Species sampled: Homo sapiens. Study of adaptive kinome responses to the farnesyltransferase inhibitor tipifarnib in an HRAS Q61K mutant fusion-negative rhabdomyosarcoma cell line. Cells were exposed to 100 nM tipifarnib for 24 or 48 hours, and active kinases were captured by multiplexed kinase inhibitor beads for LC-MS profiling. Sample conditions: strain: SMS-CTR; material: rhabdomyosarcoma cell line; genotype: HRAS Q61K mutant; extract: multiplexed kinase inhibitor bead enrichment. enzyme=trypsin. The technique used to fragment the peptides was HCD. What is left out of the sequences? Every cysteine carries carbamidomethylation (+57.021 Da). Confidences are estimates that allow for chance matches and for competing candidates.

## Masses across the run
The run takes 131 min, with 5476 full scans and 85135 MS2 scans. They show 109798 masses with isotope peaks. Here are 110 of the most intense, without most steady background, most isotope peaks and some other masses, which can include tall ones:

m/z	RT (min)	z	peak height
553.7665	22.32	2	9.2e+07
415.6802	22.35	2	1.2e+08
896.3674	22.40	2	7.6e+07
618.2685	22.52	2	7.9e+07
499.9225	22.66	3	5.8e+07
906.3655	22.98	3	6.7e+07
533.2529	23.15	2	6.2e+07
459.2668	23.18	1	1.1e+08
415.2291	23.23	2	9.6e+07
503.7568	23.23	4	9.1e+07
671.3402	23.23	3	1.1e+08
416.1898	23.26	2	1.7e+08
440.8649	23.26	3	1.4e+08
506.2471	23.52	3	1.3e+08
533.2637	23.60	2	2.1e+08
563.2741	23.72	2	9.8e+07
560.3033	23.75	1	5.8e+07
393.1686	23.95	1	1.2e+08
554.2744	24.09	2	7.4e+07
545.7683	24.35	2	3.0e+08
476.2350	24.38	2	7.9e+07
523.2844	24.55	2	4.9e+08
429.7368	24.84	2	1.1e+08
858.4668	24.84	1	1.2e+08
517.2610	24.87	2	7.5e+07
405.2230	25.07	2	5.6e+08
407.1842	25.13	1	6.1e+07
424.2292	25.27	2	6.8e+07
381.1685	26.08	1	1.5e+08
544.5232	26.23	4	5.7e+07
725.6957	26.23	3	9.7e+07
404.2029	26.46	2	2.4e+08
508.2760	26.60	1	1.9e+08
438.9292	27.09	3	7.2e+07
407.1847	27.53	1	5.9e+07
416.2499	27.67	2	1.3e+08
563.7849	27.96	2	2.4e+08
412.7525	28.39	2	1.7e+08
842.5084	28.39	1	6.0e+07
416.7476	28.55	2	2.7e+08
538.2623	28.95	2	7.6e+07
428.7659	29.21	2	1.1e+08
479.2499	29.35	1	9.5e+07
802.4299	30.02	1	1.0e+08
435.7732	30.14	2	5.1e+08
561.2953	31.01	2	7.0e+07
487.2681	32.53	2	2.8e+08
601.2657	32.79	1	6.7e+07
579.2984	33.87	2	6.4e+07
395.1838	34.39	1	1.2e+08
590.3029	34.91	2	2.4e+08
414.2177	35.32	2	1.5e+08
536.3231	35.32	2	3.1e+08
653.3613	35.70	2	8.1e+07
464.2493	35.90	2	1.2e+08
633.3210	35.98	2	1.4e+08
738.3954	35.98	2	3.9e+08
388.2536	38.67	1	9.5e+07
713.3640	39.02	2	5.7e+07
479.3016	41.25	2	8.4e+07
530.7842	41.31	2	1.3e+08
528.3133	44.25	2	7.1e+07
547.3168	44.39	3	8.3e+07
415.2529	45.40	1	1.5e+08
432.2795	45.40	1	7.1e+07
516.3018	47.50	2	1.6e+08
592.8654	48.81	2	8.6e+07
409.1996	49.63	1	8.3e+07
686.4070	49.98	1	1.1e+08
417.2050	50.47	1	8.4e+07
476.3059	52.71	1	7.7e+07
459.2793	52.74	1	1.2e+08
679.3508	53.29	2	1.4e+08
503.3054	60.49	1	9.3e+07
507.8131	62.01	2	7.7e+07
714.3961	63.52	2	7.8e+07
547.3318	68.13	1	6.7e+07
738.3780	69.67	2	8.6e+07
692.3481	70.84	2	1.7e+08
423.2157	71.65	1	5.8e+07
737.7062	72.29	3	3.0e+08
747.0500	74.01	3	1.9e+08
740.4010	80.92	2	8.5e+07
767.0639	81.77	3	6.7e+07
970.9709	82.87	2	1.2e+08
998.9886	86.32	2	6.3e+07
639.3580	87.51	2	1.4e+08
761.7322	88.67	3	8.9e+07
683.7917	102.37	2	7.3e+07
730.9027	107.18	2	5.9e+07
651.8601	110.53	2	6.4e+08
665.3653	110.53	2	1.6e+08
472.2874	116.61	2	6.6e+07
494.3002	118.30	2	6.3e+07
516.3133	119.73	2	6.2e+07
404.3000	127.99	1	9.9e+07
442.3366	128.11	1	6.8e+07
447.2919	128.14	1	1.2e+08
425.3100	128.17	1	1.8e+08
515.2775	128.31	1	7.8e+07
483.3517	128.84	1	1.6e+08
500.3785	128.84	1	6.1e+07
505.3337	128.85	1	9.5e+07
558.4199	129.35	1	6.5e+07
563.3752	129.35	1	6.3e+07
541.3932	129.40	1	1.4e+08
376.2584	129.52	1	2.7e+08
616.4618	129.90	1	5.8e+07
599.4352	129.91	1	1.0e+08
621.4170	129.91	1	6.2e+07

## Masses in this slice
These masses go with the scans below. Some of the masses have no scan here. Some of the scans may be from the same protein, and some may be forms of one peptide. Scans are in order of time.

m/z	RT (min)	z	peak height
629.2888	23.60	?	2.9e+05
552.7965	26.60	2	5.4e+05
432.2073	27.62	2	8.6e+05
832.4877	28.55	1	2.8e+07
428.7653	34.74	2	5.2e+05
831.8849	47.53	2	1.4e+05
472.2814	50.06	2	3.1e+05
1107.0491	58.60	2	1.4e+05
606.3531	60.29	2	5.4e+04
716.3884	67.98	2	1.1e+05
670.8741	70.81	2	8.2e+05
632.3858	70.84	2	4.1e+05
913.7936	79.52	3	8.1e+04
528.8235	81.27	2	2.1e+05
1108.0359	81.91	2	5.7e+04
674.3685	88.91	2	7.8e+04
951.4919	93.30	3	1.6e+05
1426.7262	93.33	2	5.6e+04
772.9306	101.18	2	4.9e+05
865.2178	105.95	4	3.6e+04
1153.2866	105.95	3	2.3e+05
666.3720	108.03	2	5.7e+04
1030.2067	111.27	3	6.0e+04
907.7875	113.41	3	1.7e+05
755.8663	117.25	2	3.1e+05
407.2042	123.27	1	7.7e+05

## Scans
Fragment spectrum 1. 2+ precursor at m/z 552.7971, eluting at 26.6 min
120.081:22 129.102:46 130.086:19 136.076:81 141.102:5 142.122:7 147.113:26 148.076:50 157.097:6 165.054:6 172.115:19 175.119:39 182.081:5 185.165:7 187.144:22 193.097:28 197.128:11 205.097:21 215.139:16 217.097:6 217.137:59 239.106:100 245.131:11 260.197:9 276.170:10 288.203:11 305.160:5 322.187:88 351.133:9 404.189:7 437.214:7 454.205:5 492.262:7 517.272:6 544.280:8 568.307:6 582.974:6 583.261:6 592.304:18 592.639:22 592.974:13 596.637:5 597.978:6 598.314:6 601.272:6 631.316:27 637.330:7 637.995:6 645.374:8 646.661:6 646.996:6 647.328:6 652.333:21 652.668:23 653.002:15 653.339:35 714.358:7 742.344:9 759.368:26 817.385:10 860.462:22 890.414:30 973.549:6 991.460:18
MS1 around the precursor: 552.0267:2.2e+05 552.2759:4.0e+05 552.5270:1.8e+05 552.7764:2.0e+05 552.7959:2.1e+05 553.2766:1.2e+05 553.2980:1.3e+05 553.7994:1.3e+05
ID: MLTNHTFIK (prob. 99%)
From: Dual specificity mitogen-activated protein kinase kinase 2 (MAP2K2, P36507)
Fragment ions: F immonium at 120.081, y1-H2O at 129.102, y1-NH3 at 130.086, y1 at 147.113, a2 at 217.137, b2 at 245.131, y2 at 260.197, parent-NH3++ at 544.280, y5 at 645.374, y7 at 860.462, y8 at 973.549

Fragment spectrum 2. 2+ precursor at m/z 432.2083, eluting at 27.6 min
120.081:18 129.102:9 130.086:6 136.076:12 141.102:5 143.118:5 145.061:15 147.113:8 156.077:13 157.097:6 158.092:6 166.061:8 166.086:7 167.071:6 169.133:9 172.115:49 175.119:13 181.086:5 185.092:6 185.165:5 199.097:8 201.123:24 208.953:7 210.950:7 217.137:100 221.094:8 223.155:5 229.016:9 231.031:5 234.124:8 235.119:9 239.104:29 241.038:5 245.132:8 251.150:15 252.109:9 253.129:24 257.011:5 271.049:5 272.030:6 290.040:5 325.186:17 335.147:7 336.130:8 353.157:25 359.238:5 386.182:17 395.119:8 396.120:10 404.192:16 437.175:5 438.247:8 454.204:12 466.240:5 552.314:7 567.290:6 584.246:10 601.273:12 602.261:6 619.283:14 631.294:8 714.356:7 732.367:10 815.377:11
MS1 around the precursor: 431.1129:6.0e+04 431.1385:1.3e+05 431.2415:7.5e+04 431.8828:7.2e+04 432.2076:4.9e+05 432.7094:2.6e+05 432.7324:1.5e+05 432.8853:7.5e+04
Against scan 1, this peptide measures about 241.18 Da lighter. Recurring here: scan 1's b2. Moved by the same mass: that scan's y5 to 404.192 (y3 here), y7 to 619.283 (y5 here), y8 to 732.367 (y6 here).
ID: MLTNHTF (prob. 95%)
From: Dual specificity mitogen-activated protein kinase kinase 2 (MAP2K2, P36507)
Fragment ions: F immonium at 120.081, y1 at 166.086, a2 at 217.137, b2 at 245.132, internal TNH-H2O at 335.147, internal TNH at 353.157, y3-H2O at 386.182, y3 at 404.192, internal TNHT at 454.204, internal LTNH at 466.240, y5-H2O at 601.273, y5-NH3 at 602.261, y5 at 619.283, y6-H2O at 714.356, y6 at 732.367

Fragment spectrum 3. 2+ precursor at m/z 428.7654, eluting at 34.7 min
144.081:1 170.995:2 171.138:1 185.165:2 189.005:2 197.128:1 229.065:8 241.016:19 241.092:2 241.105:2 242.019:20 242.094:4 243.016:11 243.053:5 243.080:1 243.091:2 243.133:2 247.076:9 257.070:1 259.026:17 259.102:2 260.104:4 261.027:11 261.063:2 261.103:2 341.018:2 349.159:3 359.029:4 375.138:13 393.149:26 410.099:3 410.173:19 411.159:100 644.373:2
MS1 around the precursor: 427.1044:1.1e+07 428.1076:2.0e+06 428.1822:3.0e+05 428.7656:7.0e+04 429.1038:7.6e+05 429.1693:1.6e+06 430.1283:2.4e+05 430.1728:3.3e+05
ID: LVELAVGR (prob. 45%)
From: Dual specificity mitogen-activated protein kinase kinase 2 (MAP2K2, P36507), if the peptide is right
Fragment ions: a2 at 185.165, y6 at 644.373

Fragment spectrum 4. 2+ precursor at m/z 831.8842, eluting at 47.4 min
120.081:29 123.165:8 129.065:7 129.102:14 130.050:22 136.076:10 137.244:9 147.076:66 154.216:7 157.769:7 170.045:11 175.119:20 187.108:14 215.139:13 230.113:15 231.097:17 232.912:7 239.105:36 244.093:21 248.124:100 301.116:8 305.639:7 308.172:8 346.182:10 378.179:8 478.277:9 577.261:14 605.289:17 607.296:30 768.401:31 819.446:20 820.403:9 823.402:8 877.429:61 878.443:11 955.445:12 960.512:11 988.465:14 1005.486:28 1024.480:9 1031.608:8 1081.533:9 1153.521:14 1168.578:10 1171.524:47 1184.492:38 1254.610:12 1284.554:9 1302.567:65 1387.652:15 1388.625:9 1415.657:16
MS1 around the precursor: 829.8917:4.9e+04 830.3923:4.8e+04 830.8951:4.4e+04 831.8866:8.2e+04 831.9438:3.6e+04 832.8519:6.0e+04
ID: HGIGLSTSSDSEMITQ (prob. 90%)
From: Amidophosphoribosyltransferase (PPAT, Q06203)
Fragment ions: y1-H2O at 129.065, y1-NH3 at 130.050, y1 at 147.076, internal IT at 215.139, y2-H2O at 230.113, y2-NH3 at 231.097, y2 at 248.124, b3 at 308.172, internal MIT at 346.182, b5 at 478.277, b12-H2O++ at 577.261, b10 at 955.445, b12-H2O at 1153.521, b12 at 1171.524, b13-H2O at 1284.554, b13 at 1302.567, a14 at 1387.652, b14 at 1415.657

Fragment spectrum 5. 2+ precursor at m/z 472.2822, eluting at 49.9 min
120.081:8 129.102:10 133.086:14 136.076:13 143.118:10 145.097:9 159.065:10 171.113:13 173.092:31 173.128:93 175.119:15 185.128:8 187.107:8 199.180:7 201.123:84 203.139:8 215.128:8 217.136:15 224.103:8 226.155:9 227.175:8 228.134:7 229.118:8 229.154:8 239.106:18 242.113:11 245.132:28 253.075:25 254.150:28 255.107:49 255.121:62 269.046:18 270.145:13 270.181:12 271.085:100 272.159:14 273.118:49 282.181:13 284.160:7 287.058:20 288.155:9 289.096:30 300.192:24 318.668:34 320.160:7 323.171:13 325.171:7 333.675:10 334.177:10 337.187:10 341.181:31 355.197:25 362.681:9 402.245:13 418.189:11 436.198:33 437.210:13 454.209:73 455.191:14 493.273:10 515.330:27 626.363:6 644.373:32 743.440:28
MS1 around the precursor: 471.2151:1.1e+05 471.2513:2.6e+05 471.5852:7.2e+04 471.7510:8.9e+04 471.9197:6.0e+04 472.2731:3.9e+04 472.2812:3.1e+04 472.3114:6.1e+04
ID: SLVELAVGR (prob. 99%)
From: Dual specificity mitogen-activated protein kinase kinase 2 (MAP2K2, P36507)
Fragment ions: a2 at 173.128, y1 at 175.119, b2 at 201.123, internal AVG at 228.134, b3-H2O at 282.181, b3 at 300.192, y4 at 402.245, y5 at 515.330, y6-H2O at 626.363, y6 at 644.373, y7 at 743.440

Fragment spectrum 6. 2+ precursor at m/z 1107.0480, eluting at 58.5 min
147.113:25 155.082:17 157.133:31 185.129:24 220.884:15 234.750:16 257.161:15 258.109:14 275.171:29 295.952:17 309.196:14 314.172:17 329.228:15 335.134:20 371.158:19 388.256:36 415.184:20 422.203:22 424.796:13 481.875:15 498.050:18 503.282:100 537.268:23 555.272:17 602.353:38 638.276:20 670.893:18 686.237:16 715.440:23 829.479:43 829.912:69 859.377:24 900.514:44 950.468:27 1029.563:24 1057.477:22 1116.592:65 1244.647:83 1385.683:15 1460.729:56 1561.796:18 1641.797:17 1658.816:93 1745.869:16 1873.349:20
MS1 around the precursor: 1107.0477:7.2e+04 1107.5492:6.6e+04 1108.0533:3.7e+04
ID: IAEGPSPTSEGASEANLVDLQK (prob. 99%)
From: Dual specificity mitogen-activated protein kinase kinase 2 (MAP2K2, P36507)
Fragment ions: y1 at 147.113, internal GP at 155.082, a2 at 157.133, b2 at 185.129, y2-H2O at 257.161, internal AEG at 258.109, y2 at 275.171, b3 at 314.172, internal EGPS at 371.158, y3 at 388.256, internal PTSE at 415.184, y4 at 503.282, b6-H2O at 537.268, b6 at 555.272, y5 at 602.353, y6 at 715.440, y7 at 829.479, y16++ at 829.912, y8 at 900.514, y19++ at 950.468, y9 at 1029.563, y10 at 1116.592, y12 at 1244.647, y14 at 1460.729, y15 at 1561.796, y16-NH3 at 1641.797, y16 at 1658.816, y17 at 1745.869

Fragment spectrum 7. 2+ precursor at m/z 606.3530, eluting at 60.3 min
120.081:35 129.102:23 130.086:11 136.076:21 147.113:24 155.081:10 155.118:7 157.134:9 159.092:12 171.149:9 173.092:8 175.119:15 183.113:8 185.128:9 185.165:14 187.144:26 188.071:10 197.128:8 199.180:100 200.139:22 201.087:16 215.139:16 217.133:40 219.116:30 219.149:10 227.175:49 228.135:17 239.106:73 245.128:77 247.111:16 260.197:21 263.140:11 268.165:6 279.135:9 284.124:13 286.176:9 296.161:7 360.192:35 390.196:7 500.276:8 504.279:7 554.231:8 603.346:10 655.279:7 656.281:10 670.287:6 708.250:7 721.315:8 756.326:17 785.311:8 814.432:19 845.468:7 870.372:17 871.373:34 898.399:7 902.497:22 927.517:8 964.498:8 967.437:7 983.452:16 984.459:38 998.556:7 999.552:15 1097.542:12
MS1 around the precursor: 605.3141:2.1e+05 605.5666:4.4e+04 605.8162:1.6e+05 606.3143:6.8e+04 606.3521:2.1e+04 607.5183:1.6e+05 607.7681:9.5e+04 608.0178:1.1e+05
ID: VLPGEIVEISR (prob. 99%)
From: Amidophosphoribosyltransferase (PPAT, Q06203)
Fragment ions: y1 at 175.119, a2 at 185.165, y2-NH3 at 245.128, y9++ at 500.276, y4 at 504.279, y5 at 603.346, y7 at 845.468, y8 at 902.497, y9 at 999.552

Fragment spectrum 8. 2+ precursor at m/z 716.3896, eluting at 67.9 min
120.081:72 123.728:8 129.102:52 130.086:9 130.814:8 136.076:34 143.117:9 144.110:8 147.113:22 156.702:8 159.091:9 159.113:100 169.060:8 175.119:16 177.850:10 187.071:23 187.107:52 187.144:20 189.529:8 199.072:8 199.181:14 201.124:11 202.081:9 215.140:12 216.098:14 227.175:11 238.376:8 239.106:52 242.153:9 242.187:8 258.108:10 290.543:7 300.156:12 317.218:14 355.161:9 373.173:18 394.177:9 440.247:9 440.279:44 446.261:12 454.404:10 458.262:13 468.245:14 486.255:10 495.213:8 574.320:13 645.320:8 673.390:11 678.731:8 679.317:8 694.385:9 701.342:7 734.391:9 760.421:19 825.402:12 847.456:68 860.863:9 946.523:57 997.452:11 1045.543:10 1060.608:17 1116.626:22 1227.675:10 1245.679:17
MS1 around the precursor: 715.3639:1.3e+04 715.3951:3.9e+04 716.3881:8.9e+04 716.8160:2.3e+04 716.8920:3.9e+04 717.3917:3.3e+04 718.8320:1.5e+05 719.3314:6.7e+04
ID: SVEGLVSSVQEGIK (prob. 99%)
From: Amidophosphoribosyltransferase (PPAT, Q06203)
Fragment ions: y1-H2O at 129.102, y1-NH3 at 130.086, y1 at 147.113, a2 at 159.113, internal EG-H2O at 169.060, internal EG at 187.071, b2 at 187.107, y2-H2O at 242.187, internal QE at 258.108, internal EGL at 300.156, y3 at 317.218, b4-H2O at 355.161, b4 at 373.173, y4 at 446.261, a5 at 458.262, b5-H2O at 468.245, b5 at 486.255, y5 at 574.320, y6 at 673.390, y7 at 760.421, y8 at 847.456, y9 at 946.523, y11 at 1116.626, y12-H2O at 1227.675, y12 at 1245.679

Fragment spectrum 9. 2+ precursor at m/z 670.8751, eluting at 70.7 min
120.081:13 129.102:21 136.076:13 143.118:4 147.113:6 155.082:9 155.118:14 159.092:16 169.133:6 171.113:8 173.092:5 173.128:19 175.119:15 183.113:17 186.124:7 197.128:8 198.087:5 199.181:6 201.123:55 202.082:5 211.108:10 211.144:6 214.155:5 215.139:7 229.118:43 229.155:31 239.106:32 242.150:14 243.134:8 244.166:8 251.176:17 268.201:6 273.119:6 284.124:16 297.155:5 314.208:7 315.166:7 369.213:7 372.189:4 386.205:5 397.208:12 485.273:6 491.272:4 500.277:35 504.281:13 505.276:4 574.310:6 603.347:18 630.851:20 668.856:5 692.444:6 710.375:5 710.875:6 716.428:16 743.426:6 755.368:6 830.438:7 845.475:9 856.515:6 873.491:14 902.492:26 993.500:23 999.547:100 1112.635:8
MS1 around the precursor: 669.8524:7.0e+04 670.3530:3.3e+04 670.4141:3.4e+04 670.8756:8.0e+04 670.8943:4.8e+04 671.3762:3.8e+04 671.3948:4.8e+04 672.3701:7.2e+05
Against scan 7, the neutral mass is about 129.04 Da heavier. The peaks in common include scan 7's y1, y4, y5, y7, y8, y9 and y9++.
ID: EVLPGEIVEISR (prob. 99%)
From: Amidophosphoribosyltransferase (PPAT, Q06203)
Fragment ions: internal PG at 155.082, y1 at 175.119, a2 at 201.123, b2-H2O at 211.108, internal LP at 211.144, internal EI-CO at 215.139, b2 at 229.118, internal EI at 243.134, internal PGE at 284.124, a3 at 314.208, internal LPGE at 397.208, y9-H2O++ at 491.272, y9++ at 500.277, y4 at 504.281, y5 at 603.347, y6 at 716.428, y7 at 845.475, y8 at 902.492, y9 at 999.547, y10 at 1112.635
Probably co-isolated: LGGSAVISLEGKPL, 2+, precursor 670.89. Ions: b2 at 171.113, y2 at 229.155, b4 at 315.166, b5 at 386.205, b6 at 485.273, y7 at 743.426, y8 at 856.515

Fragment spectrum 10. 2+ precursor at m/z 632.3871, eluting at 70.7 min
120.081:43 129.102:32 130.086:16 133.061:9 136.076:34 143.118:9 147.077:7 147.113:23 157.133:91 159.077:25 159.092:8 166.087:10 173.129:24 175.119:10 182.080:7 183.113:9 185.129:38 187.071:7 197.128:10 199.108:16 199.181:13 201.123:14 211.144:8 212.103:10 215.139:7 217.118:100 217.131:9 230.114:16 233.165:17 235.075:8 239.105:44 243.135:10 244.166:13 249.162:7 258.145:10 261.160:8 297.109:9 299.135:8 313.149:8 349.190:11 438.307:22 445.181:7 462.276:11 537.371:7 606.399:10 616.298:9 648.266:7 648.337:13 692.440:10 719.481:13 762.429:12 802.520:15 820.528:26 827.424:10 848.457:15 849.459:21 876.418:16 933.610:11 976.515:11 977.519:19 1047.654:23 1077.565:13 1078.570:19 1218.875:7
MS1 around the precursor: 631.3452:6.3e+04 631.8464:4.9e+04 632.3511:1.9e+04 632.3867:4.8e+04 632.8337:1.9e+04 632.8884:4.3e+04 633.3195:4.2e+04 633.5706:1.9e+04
ID: KPVLPALTINPT (prob. 99%)
From: Dual specificity mitogen-activated protein kinase kinase 2 (MAP2K2, P36507)
Fragment ions: y2-H2O at 199.108, y2 at 217.118, y3-H2O at 313.149, b4 at 438.307, b6 at 606.399, b7 at 719.481, b8-H2O at 802.520, b8 at 820.528, b9 at 933.610, b10 at 1047.654

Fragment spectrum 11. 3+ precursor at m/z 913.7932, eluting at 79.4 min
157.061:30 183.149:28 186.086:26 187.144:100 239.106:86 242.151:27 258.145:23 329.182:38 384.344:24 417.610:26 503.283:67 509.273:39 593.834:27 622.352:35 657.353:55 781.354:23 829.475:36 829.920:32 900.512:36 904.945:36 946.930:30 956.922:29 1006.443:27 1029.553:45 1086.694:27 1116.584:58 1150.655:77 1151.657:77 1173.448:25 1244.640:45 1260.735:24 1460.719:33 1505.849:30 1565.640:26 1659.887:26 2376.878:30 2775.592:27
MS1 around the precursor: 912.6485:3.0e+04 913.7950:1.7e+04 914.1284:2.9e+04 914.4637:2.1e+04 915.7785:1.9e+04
Relative to scan 6, this peptide measures about 526.28 Da heavier. Recurring here: that scan's y4, y7, y8, y9, y10, y12, y14 and y16++.
ID: TINPTIAEGPSPTSEGASEANLVDLQK (prob. 90%)
From: Dual specificity mitogen-activated protein kinase kinase 2 (MAP2K2, P36507)
Fragment ions: internal AN at 186.086, a2 at 187.144, internal LQ at 242.151, y2-NH3 at 258.145, b3 at 329.182, y4 at 503.283, b5-H2O at 509.273, b6-H2O at 622.352, y7 at 829.475, y16++ at 829.920, y8 at 900.512, y9 at 1029.553, y10 at 1116.584, y12 at 1244.640, y14 at 1460.719

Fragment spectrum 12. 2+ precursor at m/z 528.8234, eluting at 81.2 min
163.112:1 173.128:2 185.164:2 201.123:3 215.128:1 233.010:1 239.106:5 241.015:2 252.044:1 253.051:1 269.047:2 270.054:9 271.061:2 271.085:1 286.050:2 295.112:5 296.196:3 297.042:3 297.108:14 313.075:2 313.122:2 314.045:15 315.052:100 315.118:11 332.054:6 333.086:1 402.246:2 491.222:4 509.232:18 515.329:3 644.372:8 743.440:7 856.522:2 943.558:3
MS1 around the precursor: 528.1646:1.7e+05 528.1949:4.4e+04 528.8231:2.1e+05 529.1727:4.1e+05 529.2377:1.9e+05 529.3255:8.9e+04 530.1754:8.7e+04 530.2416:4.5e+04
Against scan 5, the neutral mass is about 113.08 Da heavier. Shared peaks include that scan's y4, y5, y6 and y7.
ID: LSLVELAVGR (prob. 90%)
From: Dual specificity mitogen-activated protein kinase kinase 2 (MAP2K2, P36507)
Fragment ions: a2 at 173.128, b2 at 201.123, b3-H2O at 296.196, y4 at 402.246, y5 at 515.329, y6 at 644.372, y7 at 743.440, y8 at 856.522, y9 at 943.558

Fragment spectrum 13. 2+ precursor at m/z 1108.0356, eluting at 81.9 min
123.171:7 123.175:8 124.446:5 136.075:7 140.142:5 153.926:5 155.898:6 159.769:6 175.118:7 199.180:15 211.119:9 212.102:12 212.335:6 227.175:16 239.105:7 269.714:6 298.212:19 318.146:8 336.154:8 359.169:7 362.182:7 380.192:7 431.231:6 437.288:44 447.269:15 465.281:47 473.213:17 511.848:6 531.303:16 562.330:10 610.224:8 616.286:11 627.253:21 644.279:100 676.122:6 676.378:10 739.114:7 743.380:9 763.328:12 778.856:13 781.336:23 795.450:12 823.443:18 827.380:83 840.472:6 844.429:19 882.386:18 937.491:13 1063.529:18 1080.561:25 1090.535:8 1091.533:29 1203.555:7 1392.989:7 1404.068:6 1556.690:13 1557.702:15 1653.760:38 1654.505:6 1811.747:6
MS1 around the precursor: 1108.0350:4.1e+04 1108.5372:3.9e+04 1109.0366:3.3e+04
ID: LLAYTPPQEQDDTPDWVAR (prob. 90%)
From: Amidophosphoribosyltransferase (PPAT, Q06203)
Fragment ions: Y immonium at 136.075, y1 at 175.118, a2 at 199.180, b2 at 227.175, b3 at 298.212, internal AYT-H2O at 318.146, internal AYT at 336.154, y4 at 531.303, b5 at 562.330, y6 at 743.380, y13++ at 778.856, y14++ at 827.380, y7 at 844.429, y13 at 1556.690, y13 isotope at 1557.702, y14 at 1653.760

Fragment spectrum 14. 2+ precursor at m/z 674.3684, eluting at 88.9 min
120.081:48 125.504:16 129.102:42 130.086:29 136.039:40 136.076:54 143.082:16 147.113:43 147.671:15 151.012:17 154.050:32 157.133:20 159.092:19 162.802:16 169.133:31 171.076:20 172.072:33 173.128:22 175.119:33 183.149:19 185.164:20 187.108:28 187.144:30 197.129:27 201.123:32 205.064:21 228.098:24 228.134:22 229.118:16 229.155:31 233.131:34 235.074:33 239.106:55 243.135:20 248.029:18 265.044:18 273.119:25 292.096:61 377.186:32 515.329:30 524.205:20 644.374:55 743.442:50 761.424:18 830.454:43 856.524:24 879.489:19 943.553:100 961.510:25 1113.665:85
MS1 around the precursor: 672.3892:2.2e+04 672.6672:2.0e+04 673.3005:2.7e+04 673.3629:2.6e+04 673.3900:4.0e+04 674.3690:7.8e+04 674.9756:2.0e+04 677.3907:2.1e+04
Against scan 12, this peptide measures about 291.09 Da heavier. Recurring here: scan 12's y5, y6, y7, y8 and y9.
ID: SM(ox)GLSLVELAVGR (prob. 99%)
From: Dual specificity mitogen-activated protein kinase kinase 2 (MAP2K2, P36507)
Fragment ions: b2-CH4SO at 171.076, y1 at 175.119, b3-CH4SO at 228.098, internal AVG at 228.134, b2 at 235.074, b3 at 292.096, y5 at 515.329, y6 at 644.374, y7 at 743.442, y8 at 856.524, y9 at 943.553, y11 at 1113.665

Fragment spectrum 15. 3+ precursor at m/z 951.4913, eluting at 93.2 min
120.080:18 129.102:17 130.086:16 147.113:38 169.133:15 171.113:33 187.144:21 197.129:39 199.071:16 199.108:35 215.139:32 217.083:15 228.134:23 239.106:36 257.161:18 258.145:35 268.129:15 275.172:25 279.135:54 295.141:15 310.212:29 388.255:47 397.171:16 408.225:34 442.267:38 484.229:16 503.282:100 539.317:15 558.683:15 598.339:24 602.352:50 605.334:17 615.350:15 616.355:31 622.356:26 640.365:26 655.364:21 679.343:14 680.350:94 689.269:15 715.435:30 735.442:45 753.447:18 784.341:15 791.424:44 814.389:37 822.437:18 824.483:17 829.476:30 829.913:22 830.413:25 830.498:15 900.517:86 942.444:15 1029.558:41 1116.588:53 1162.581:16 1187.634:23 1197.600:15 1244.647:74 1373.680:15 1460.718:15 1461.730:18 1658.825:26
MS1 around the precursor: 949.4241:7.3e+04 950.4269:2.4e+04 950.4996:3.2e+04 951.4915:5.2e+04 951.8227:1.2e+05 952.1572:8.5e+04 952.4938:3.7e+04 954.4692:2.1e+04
Against scan 11, the neutral mass is about 113.09 Da heavier. The peaks in common include scan 11's y4, y7, y8, y9, y10, y12, y14 and y16++. Moved by the same mass: that scan's b3 to 442.267 (b4 here).
ID: LTINPTIAEGPSPTSEGASEANLVDLQK (prob. 99%)
From: Dual specificity mitogen-activated protein kinase kinase 2 (MAP2K2, P36507)
Fragment ions: y1-H2O at 129.102, y1-NH3 at 130.086, y1 at 147.113, internal PT-CO at 171.113, a2 at 187.144, b2-H2O at 197.129, internal SE-H2O at 199.071, internal PT at 199.108, b2 at 215.139, internal SE at 217.083, internal IN at 228.134, y2-H2O at 257.161, y2-NH3 at 258.145, y2 at 275.172, b3-H2O at 310.212, y3 at 388.255, b4 at 442.267, y4 at 503.282, b5 at 539.317, y5 at 602.352, b6-H2O at 622.356, b6 at 640.365, y6 at 715.435, b7-H2O at 735.442, b7 at 753.447, b8 at 824.483, y7 at 829.476, y16++ at 829.913, y16++ isotope at 830.413, y8 at 900.517, y9 at 1029.558, y10 at 1116.588, y11 at 1187.634, y24-NH3++ at 1197.600, y12 at 1244.647, y13 at 1373.680, y14 at 1460.718, y14 isotope at 1461.730, y16 at 1658.825

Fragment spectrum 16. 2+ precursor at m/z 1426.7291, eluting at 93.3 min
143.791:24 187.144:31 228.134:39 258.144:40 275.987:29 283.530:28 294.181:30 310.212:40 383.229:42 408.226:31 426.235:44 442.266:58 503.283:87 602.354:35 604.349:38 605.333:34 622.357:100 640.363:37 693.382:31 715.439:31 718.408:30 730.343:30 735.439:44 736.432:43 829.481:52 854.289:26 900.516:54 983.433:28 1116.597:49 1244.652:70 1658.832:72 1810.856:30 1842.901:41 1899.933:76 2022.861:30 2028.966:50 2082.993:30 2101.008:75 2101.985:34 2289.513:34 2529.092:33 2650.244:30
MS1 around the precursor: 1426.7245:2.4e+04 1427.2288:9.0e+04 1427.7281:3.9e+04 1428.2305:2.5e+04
Same neutral mass as scan 15, in a different charge state and at about the same time. Shared peaks include scan 15's y4, y5, y6, y7, y8, y10, y12 and y16.
ID: LTINPTIAEGPSPTSEGASEANLVDLQK (prob. 90%)
From: Dual specificity mitogen-activated protein kinase kinase 2 (MAP2K2, P36507)
Fragment ions: a2 at 187.144, internal IN at 228.134, y2-NH3 at 258.144, b3-H2O at 310.212, internal PTIA at 383.229, internal TINP at 426.235, b4 at 442.266, y4 at 503.283, y5 at 602.354, b6-H2O at 622.357, b6 at 640.363, y6 at 715.439, b7-H2O at 735.439, b7-NH3 at 736.432, y7 at 829.481, y8 at 900.516, y10 at 1116.597, y12 at 1244.652, y16 at 1658.832, y18 at 1842.901, y19 at 1899.933, y20 at 2028.966, y21-NH3 at 2082.993

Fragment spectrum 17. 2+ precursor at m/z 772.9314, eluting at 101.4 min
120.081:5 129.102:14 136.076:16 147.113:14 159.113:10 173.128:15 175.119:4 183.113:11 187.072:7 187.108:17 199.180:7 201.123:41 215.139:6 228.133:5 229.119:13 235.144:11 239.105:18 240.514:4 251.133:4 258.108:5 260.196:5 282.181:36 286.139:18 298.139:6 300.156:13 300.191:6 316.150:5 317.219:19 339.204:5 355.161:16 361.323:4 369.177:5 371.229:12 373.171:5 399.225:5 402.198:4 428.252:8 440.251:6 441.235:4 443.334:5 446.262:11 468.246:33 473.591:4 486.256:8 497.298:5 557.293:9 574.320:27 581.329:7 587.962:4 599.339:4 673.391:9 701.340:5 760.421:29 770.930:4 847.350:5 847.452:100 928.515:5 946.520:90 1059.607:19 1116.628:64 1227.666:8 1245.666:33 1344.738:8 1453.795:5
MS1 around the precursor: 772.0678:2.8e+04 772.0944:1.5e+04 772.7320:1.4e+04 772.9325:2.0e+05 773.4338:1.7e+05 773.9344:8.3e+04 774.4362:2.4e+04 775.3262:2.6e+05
Against scan 8, the neutral mass is about 113.08 Da heavier. The peaks in common include that scan's y4, y5, y6, y7, y8, y9, y11 and y12. Shifted by that mass: scan 8's b2 to 300.191 (b3 here), b4 to 486.256 (b5 here), b5 to 599.339 (b6 here).
ID: LSVEGLVSSVQEGIK (prob. 99%)
From: Amidophosphoribosyltransferase (PPAT, Q06203)
Fragment ions: y1-H2O at 129.102, y1 at 147.113, internal SV-CO at 159.113, a2 at 173.128, b2-H2O at 183.113, internal EG at 187.072, internal SV at 187.108, b2 at 201.123, internal VQ at 228.133, internal VE at 229.119, internal QE at 258.108, y2 at 260.196, b3-H2O at 282.181, internal VEG at 286.139, internal SVE-H2O at 298.139, internal EGL at 300.156, b3 at 300.191, internal SVE at 316.150, y3 at 317.219, internal SVEG at 373.171, internal VEGL at 399.225, internal SSVQ at 402.198, y4-H2O at 428.252, y4 at 446.262, b5-H2O at 468.246, b5 at 486.256, y5-NH3 at 557.293, y5 at 574.320, b6-H2O at 581.329, b6 at 599.339, y6 at 673.391, y7 at 760.421, y8 at 847.452, y9-H2O at 928.515, y9 at 946.520, y10 at 1059.607, y11 at 1116.628, y12-H2O at 1227.666, y12 at 1245.666, y13 at 1344.738

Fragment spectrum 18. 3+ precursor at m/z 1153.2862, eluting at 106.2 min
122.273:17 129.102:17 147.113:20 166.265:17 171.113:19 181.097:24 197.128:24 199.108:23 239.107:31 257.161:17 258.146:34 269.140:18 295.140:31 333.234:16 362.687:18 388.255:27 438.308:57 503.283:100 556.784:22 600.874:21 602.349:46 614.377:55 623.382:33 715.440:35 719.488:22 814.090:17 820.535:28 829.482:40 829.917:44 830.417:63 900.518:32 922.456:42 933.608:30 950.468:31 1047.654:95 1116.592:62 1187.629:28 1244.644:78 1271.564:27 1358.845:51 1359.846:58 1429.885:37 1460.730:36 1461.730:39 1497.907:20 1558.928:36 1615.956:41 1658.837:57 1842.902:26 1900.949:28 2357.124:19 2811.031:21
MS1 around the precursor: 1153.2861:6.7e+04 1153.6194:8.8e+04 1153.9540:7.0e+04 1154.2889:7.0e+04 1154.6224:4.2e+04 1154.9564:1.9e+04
Against scan 15, the neutral mass is about 605.38 Da heavier. Shared peaks include scan 15's y7, y8, y10, y11, y12, y14, y16 and y16++. Moved by the same mass: that scan's b2 to 820.535 (b8 here), b4 to 1047.654 (b10 here), b7 to 1358.845 (b13 here), b8 to 1429.885 (b14 here).
ID: KPVLPALTINPTIAEGPSPTSEGASEANLVDLQK (prob. 99%)
From: Dual specificity mitogen-activated protein kinase kinase 2 (MAP2K2, P36507)
Fragment ions: y1-H2O at 129.102, y1 at 147.113, internal PT-CO at 171.113, internal PT-H2O at 181.097, internal PV at 197.128, internal PT at 199.108, y2-H2O at 257.161, y2-NH3 at 258.146, y3 at 388.255, b4 at 438.308, y4 at 503.283, y5 at 602.349, b12-H2O++ at 614.377, b12++ at 623.382, y6 at 715.440, b7 at 719.488, b8 at 820.535, y7 at 829.482, y16++ at 829.917, y16++ isotope at 830.417, y8 at 900.518, b9 at 933.608, y19++ at 950.468, b10 at 1047.654, y10 at 1116.592, y11 at 1187.629, y12 at 1244.644, b13 at 1358.845, b13 isotope at 1359.846, b14 at 1429.885, y14 at 1460.730, y14 isotope at 1461.730, b15 at 1558.928, b16 at 1615.956, y16 at 1658.837, y18 at 1842.902

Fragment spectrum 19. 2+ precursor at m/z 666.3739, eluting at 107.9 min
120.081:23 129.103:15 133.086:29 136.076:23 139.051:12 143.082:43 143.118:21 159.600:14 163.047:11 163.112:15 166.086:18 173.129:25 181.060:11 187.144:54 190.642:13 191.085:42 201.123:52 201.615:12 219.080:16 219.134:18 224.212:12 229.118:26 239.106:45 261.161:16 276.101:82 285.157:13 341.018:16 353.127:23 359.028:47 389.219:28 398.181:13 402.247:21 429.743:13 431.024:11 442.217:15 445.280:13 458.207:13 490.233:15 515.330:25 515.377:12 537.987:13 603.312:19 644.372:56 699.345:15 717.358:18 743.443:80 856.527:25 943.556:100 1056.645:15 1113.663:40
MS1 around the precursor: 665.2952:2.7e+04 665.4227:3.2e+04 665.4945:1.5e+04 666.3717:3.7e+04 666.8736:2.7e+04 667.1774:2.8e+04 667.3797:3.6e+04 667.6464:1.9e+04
Relative to scan 14, this peptide measures about 15.99 Da lighter. The peaks in common include that scan's y5, y6, y7, y8, y9 and y11. Shifted by that mass: scan 14's b2 to 219.080, b3 to 276.101.
ID: SMGLSLVELAVGR (prob. 99%)
From: Dual specificity mitogen-activated protein kinase kinase 2 (MAP2K2, P36507)
Fragment ions: a2 at 191.085, b2 at 219.080, b3 at 276.101, y4 at 402.247, b5-H2O at 458.207, y5 at 515.330, y6 at 644.372, y7 at 743.443, y8 at 856.527, y9 at 943.556, y10 at 1056.645, y11 at 1113.663

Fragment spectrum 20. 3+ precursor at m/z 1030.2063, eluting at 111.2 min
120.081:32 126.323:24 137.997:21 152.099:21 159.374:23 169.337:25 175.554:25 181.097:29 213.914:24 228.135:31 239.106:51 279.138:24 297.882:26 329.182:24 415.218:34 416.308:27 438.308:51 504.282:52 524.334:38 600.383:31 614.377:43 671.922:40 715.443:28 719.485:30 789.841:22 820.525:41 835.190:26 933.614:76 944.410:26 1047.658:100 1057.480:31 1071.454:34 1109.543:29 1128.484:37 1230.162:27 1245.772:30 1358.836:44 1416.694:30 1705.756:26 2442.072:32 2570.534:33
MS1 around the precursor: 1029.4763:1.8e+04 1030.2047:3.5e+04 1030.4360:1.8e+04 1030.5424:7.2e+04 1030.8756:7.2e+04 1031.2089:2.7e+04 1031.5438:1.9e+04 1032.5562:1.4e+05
Compared with scan 18, this peptide measures about 369.24 Da lighter. The peaks in common include scan 18's b4, b7, b8, b9, b10 and b13.
ID: KPVLPALTINPTIAEGPSPTSEGASEANLVD (prob. 90%)
From: Dual specificity mitogen-activated protein kinase kinase 2 (MAP2K2, P36507)
Fragment ions: internal TIN at 329.182, internal TIAE at 415.218, b4 at 438.308, b10++ at 524.334, b12-H2O++ at 614.377, b14++ at 715.443, b7 at 719.485, b8 at 820.525, b9 at 933.614, b10 at 1047.658, b12 at 1245.772, b13 at 1358.836

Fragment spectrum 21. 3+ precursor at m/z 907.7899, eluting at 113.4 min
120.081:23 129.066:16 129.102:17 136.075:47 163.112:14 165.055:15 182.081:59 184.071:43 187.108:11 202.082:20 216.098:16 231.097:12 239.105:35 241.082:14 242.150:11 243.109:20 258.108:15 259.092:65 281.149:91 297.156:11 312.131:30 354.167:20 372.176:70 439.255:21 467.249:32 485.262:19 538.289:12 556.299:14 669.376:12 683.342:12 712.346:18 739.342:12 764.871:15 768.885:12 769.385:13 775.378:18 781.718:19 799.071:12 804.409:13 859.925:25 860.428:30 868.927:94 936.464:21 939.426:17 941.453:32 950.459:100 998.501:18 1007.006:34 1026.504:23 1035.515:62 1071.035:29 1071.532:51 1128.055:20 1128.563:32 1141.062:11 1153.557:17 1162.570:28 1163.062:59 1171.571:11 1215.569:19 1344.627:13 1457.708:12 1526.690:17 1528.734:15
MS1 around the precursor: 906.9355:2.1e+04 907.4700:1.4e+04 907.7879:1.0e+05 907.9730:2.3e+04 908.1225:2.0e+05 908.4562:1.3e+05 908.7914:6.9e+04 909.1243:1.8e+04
ID: EELIANKPEFDHLAEYLGANSVVY (prob. 90%)
From: Amidophosphoribosyltransferase (PPAT, Q06203)
Fragment ions: F immonium at 120.081, internal GA at 129.066, Y immonium at 136.075, y1 at 182.081, internal NS-H2O at 184.071, internal SV at 187.108, internal NS at 202.082, a2 at 231.097, b2-H2O at 241.082, internal LGA at 242.150, internal GAN at 243.109, b2 at 259.092, y2 at 281.149, b3-H2O at 354.167, b3 at 372.176, y4 at 467.249, b4 at 485.262, b5-H2O at 538.289, b5 at 556.299, b12++ at 712.346, internal PEFDHL at 739.342, b13++ at 768.885, b13++ isotope at 769.385, b14++ at 804.409, b15-H2O++ at 859.925, b15-NH3++ at 860.428, b15++ at 868.927, b16-H2O++ at 941.453, b16++ at 950.459, b17-NH3++ at 998.501, b17++ at 1007.006, y18++ at 1026.504, b18++ at 1035.515, b19++ at 1071.035, b19++ isotope at 1071.532, b20++ at 1128.055, b20++ isotope at 1128.563, b21-H2O++ at 1162.570, b21-NH3++ at 1163.062, b21++ at 1171.571

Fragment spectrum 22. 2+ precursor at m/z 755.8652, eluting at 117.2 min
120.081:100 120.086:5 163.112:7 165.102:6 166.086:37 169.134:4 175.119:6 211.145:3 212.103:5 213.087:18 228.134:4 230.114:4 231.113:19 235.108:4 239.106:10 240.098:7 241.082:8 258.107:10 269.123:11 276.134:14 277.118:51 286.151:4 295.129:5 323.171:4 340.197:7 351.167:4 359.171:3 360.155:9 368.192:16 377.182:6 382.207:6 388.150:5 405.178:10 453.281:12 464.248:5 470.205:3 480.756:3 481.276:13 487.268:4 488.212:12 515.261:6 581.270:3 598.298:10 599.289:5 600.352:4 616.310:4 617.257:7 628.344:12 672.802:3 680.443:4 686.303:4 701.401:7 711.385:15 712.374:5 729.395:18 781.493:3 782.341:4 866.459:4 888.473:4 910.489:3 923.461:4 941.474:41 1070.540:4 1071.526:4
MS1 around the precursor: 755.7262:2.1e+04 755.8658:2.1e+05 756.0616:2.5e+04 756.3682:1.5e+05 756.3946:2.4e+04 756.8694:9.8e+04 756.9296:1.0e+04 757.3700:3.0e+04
ID: LPNGVFTPDFQEF (prob. 99%)
From: Dual specificity mitogen-activated protein kinase kinase 2 (MAP2K2, P36507)
Fragment ions: F immonium at 120.081, y1 at 166.086, b2 at 211.145, internal PN at 212.103, internal PD at 213.087, internal QE-CO at 230.114, internal QE-H2O at 240.098, internal QE at 258.107, internal PNG at 269.123, internal FQ at 276.134, y2-H2O at 277.118, y2 at 295.129, internal PDF at 360.155, internal PNGV at 368.192, b4 at 382.207, y3-H2O at 405.178, a5 at 453.281, b5-NH3 at 464.248, b5 at 481.276, internal PDFQ at 488.212, internal PNGVF at 515.261, a6 at 600.352, internal PNGVFT at 616.310, internal PDFQE at 617.257, b6 at 628.344, a7 at 701.401, b7-H2O at 711.385, b7-NH3 at 712.374, b7 at 729.395, y6 at 782.341, b9-H2O at 923.461, b9 at 941.474, b10-H2O at 1070.540, b10-NH3 at 1071.526

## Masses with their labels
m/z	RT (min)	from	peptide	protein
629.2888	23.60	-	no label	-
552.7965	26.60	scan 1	MLTNHTFIK	MAP2K2
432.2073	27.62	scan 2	MLTNHTF	MAP2K2
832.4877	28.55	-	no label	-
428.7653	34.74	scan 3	LVELAVGR (only a guess)	MAP2K2, if the peptide is right
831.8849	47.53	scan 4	HGIGLSTSSDSEMITQ	PPAT
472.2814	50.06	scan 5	SLVELAVGR	MAP2K2
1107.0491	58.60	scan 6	IAEGPSPTSEGASEANLVDLQK	MAP2K2
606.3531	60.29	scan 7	VLPGEIVEISR	PPAT
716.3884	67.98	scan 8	SVEGLVSSVQEGIK	PPAT
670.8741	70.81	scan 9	EVLPGEIVEISR	PPAT
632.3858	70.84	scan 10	KPVLPALTINPT	MAP2K2
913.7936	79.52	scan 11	TINPTIAEGPSPTSEGASEANLVDLQK	MAP2K2
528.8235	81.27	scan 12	LSLVELAVGR	MAP2K2
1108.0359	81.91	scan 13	LLAYTPPQEQDDTPDWVAR	PPAT
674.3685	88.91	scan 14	SM(ox)GLSLVELAVGR	MAP2K2
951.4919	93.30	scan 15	LTINPTIAEGPSPTSEGASEANLVDLQK	MAP2K2
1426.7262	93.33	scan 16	LTINPTIAEGPSPTSEGASEANLVDLQK	MAP2K2
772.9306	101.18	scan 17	LSVEGLVSSVQEGIK	PPAT
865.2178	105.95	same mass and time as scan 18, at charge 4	KPVLPALTINPTIAEGPSPTSEGASEANLVDLQK	MAP2K2
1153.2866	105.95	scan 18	KPVLPALTINPTIAEGPSPTSEGASEANLVDLQK	MAP2K2
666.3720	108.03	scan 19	SMGLSLVELAVGR	MAP2K2
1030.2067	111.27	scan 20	KPVLPALTINPTIAEGPSPTSEGASEANLVD	MAP2K2
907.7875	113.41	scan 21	EELIANKPEFDHLAEYLGANSVVY	PPAT
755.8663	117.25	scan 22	LPNGVFTPDFQEF	MAP2K2
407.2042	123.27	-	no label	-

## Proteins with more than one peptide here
- Scans 1, 2, 5, 6, 10, 11, 12, 14, 15, 16, 18, 19, 20 and 22: 12 peptides of Dual specificity mitogen-activated protein kinase kinase 2 (MAP2K2, P36507). These scans cover residues 6-39, 252-264, 333-345 and 362-370 of its 400 residues. Scan 3 may belong here too.
- Scans 4, 7, 8, 9, 13, 17 and 21: 7 peptides of Amidophosphoribosyltransferase (PPAT, Q06203). These scans cover residues 138-172, 249-260 and 436-474 of its 517 residues.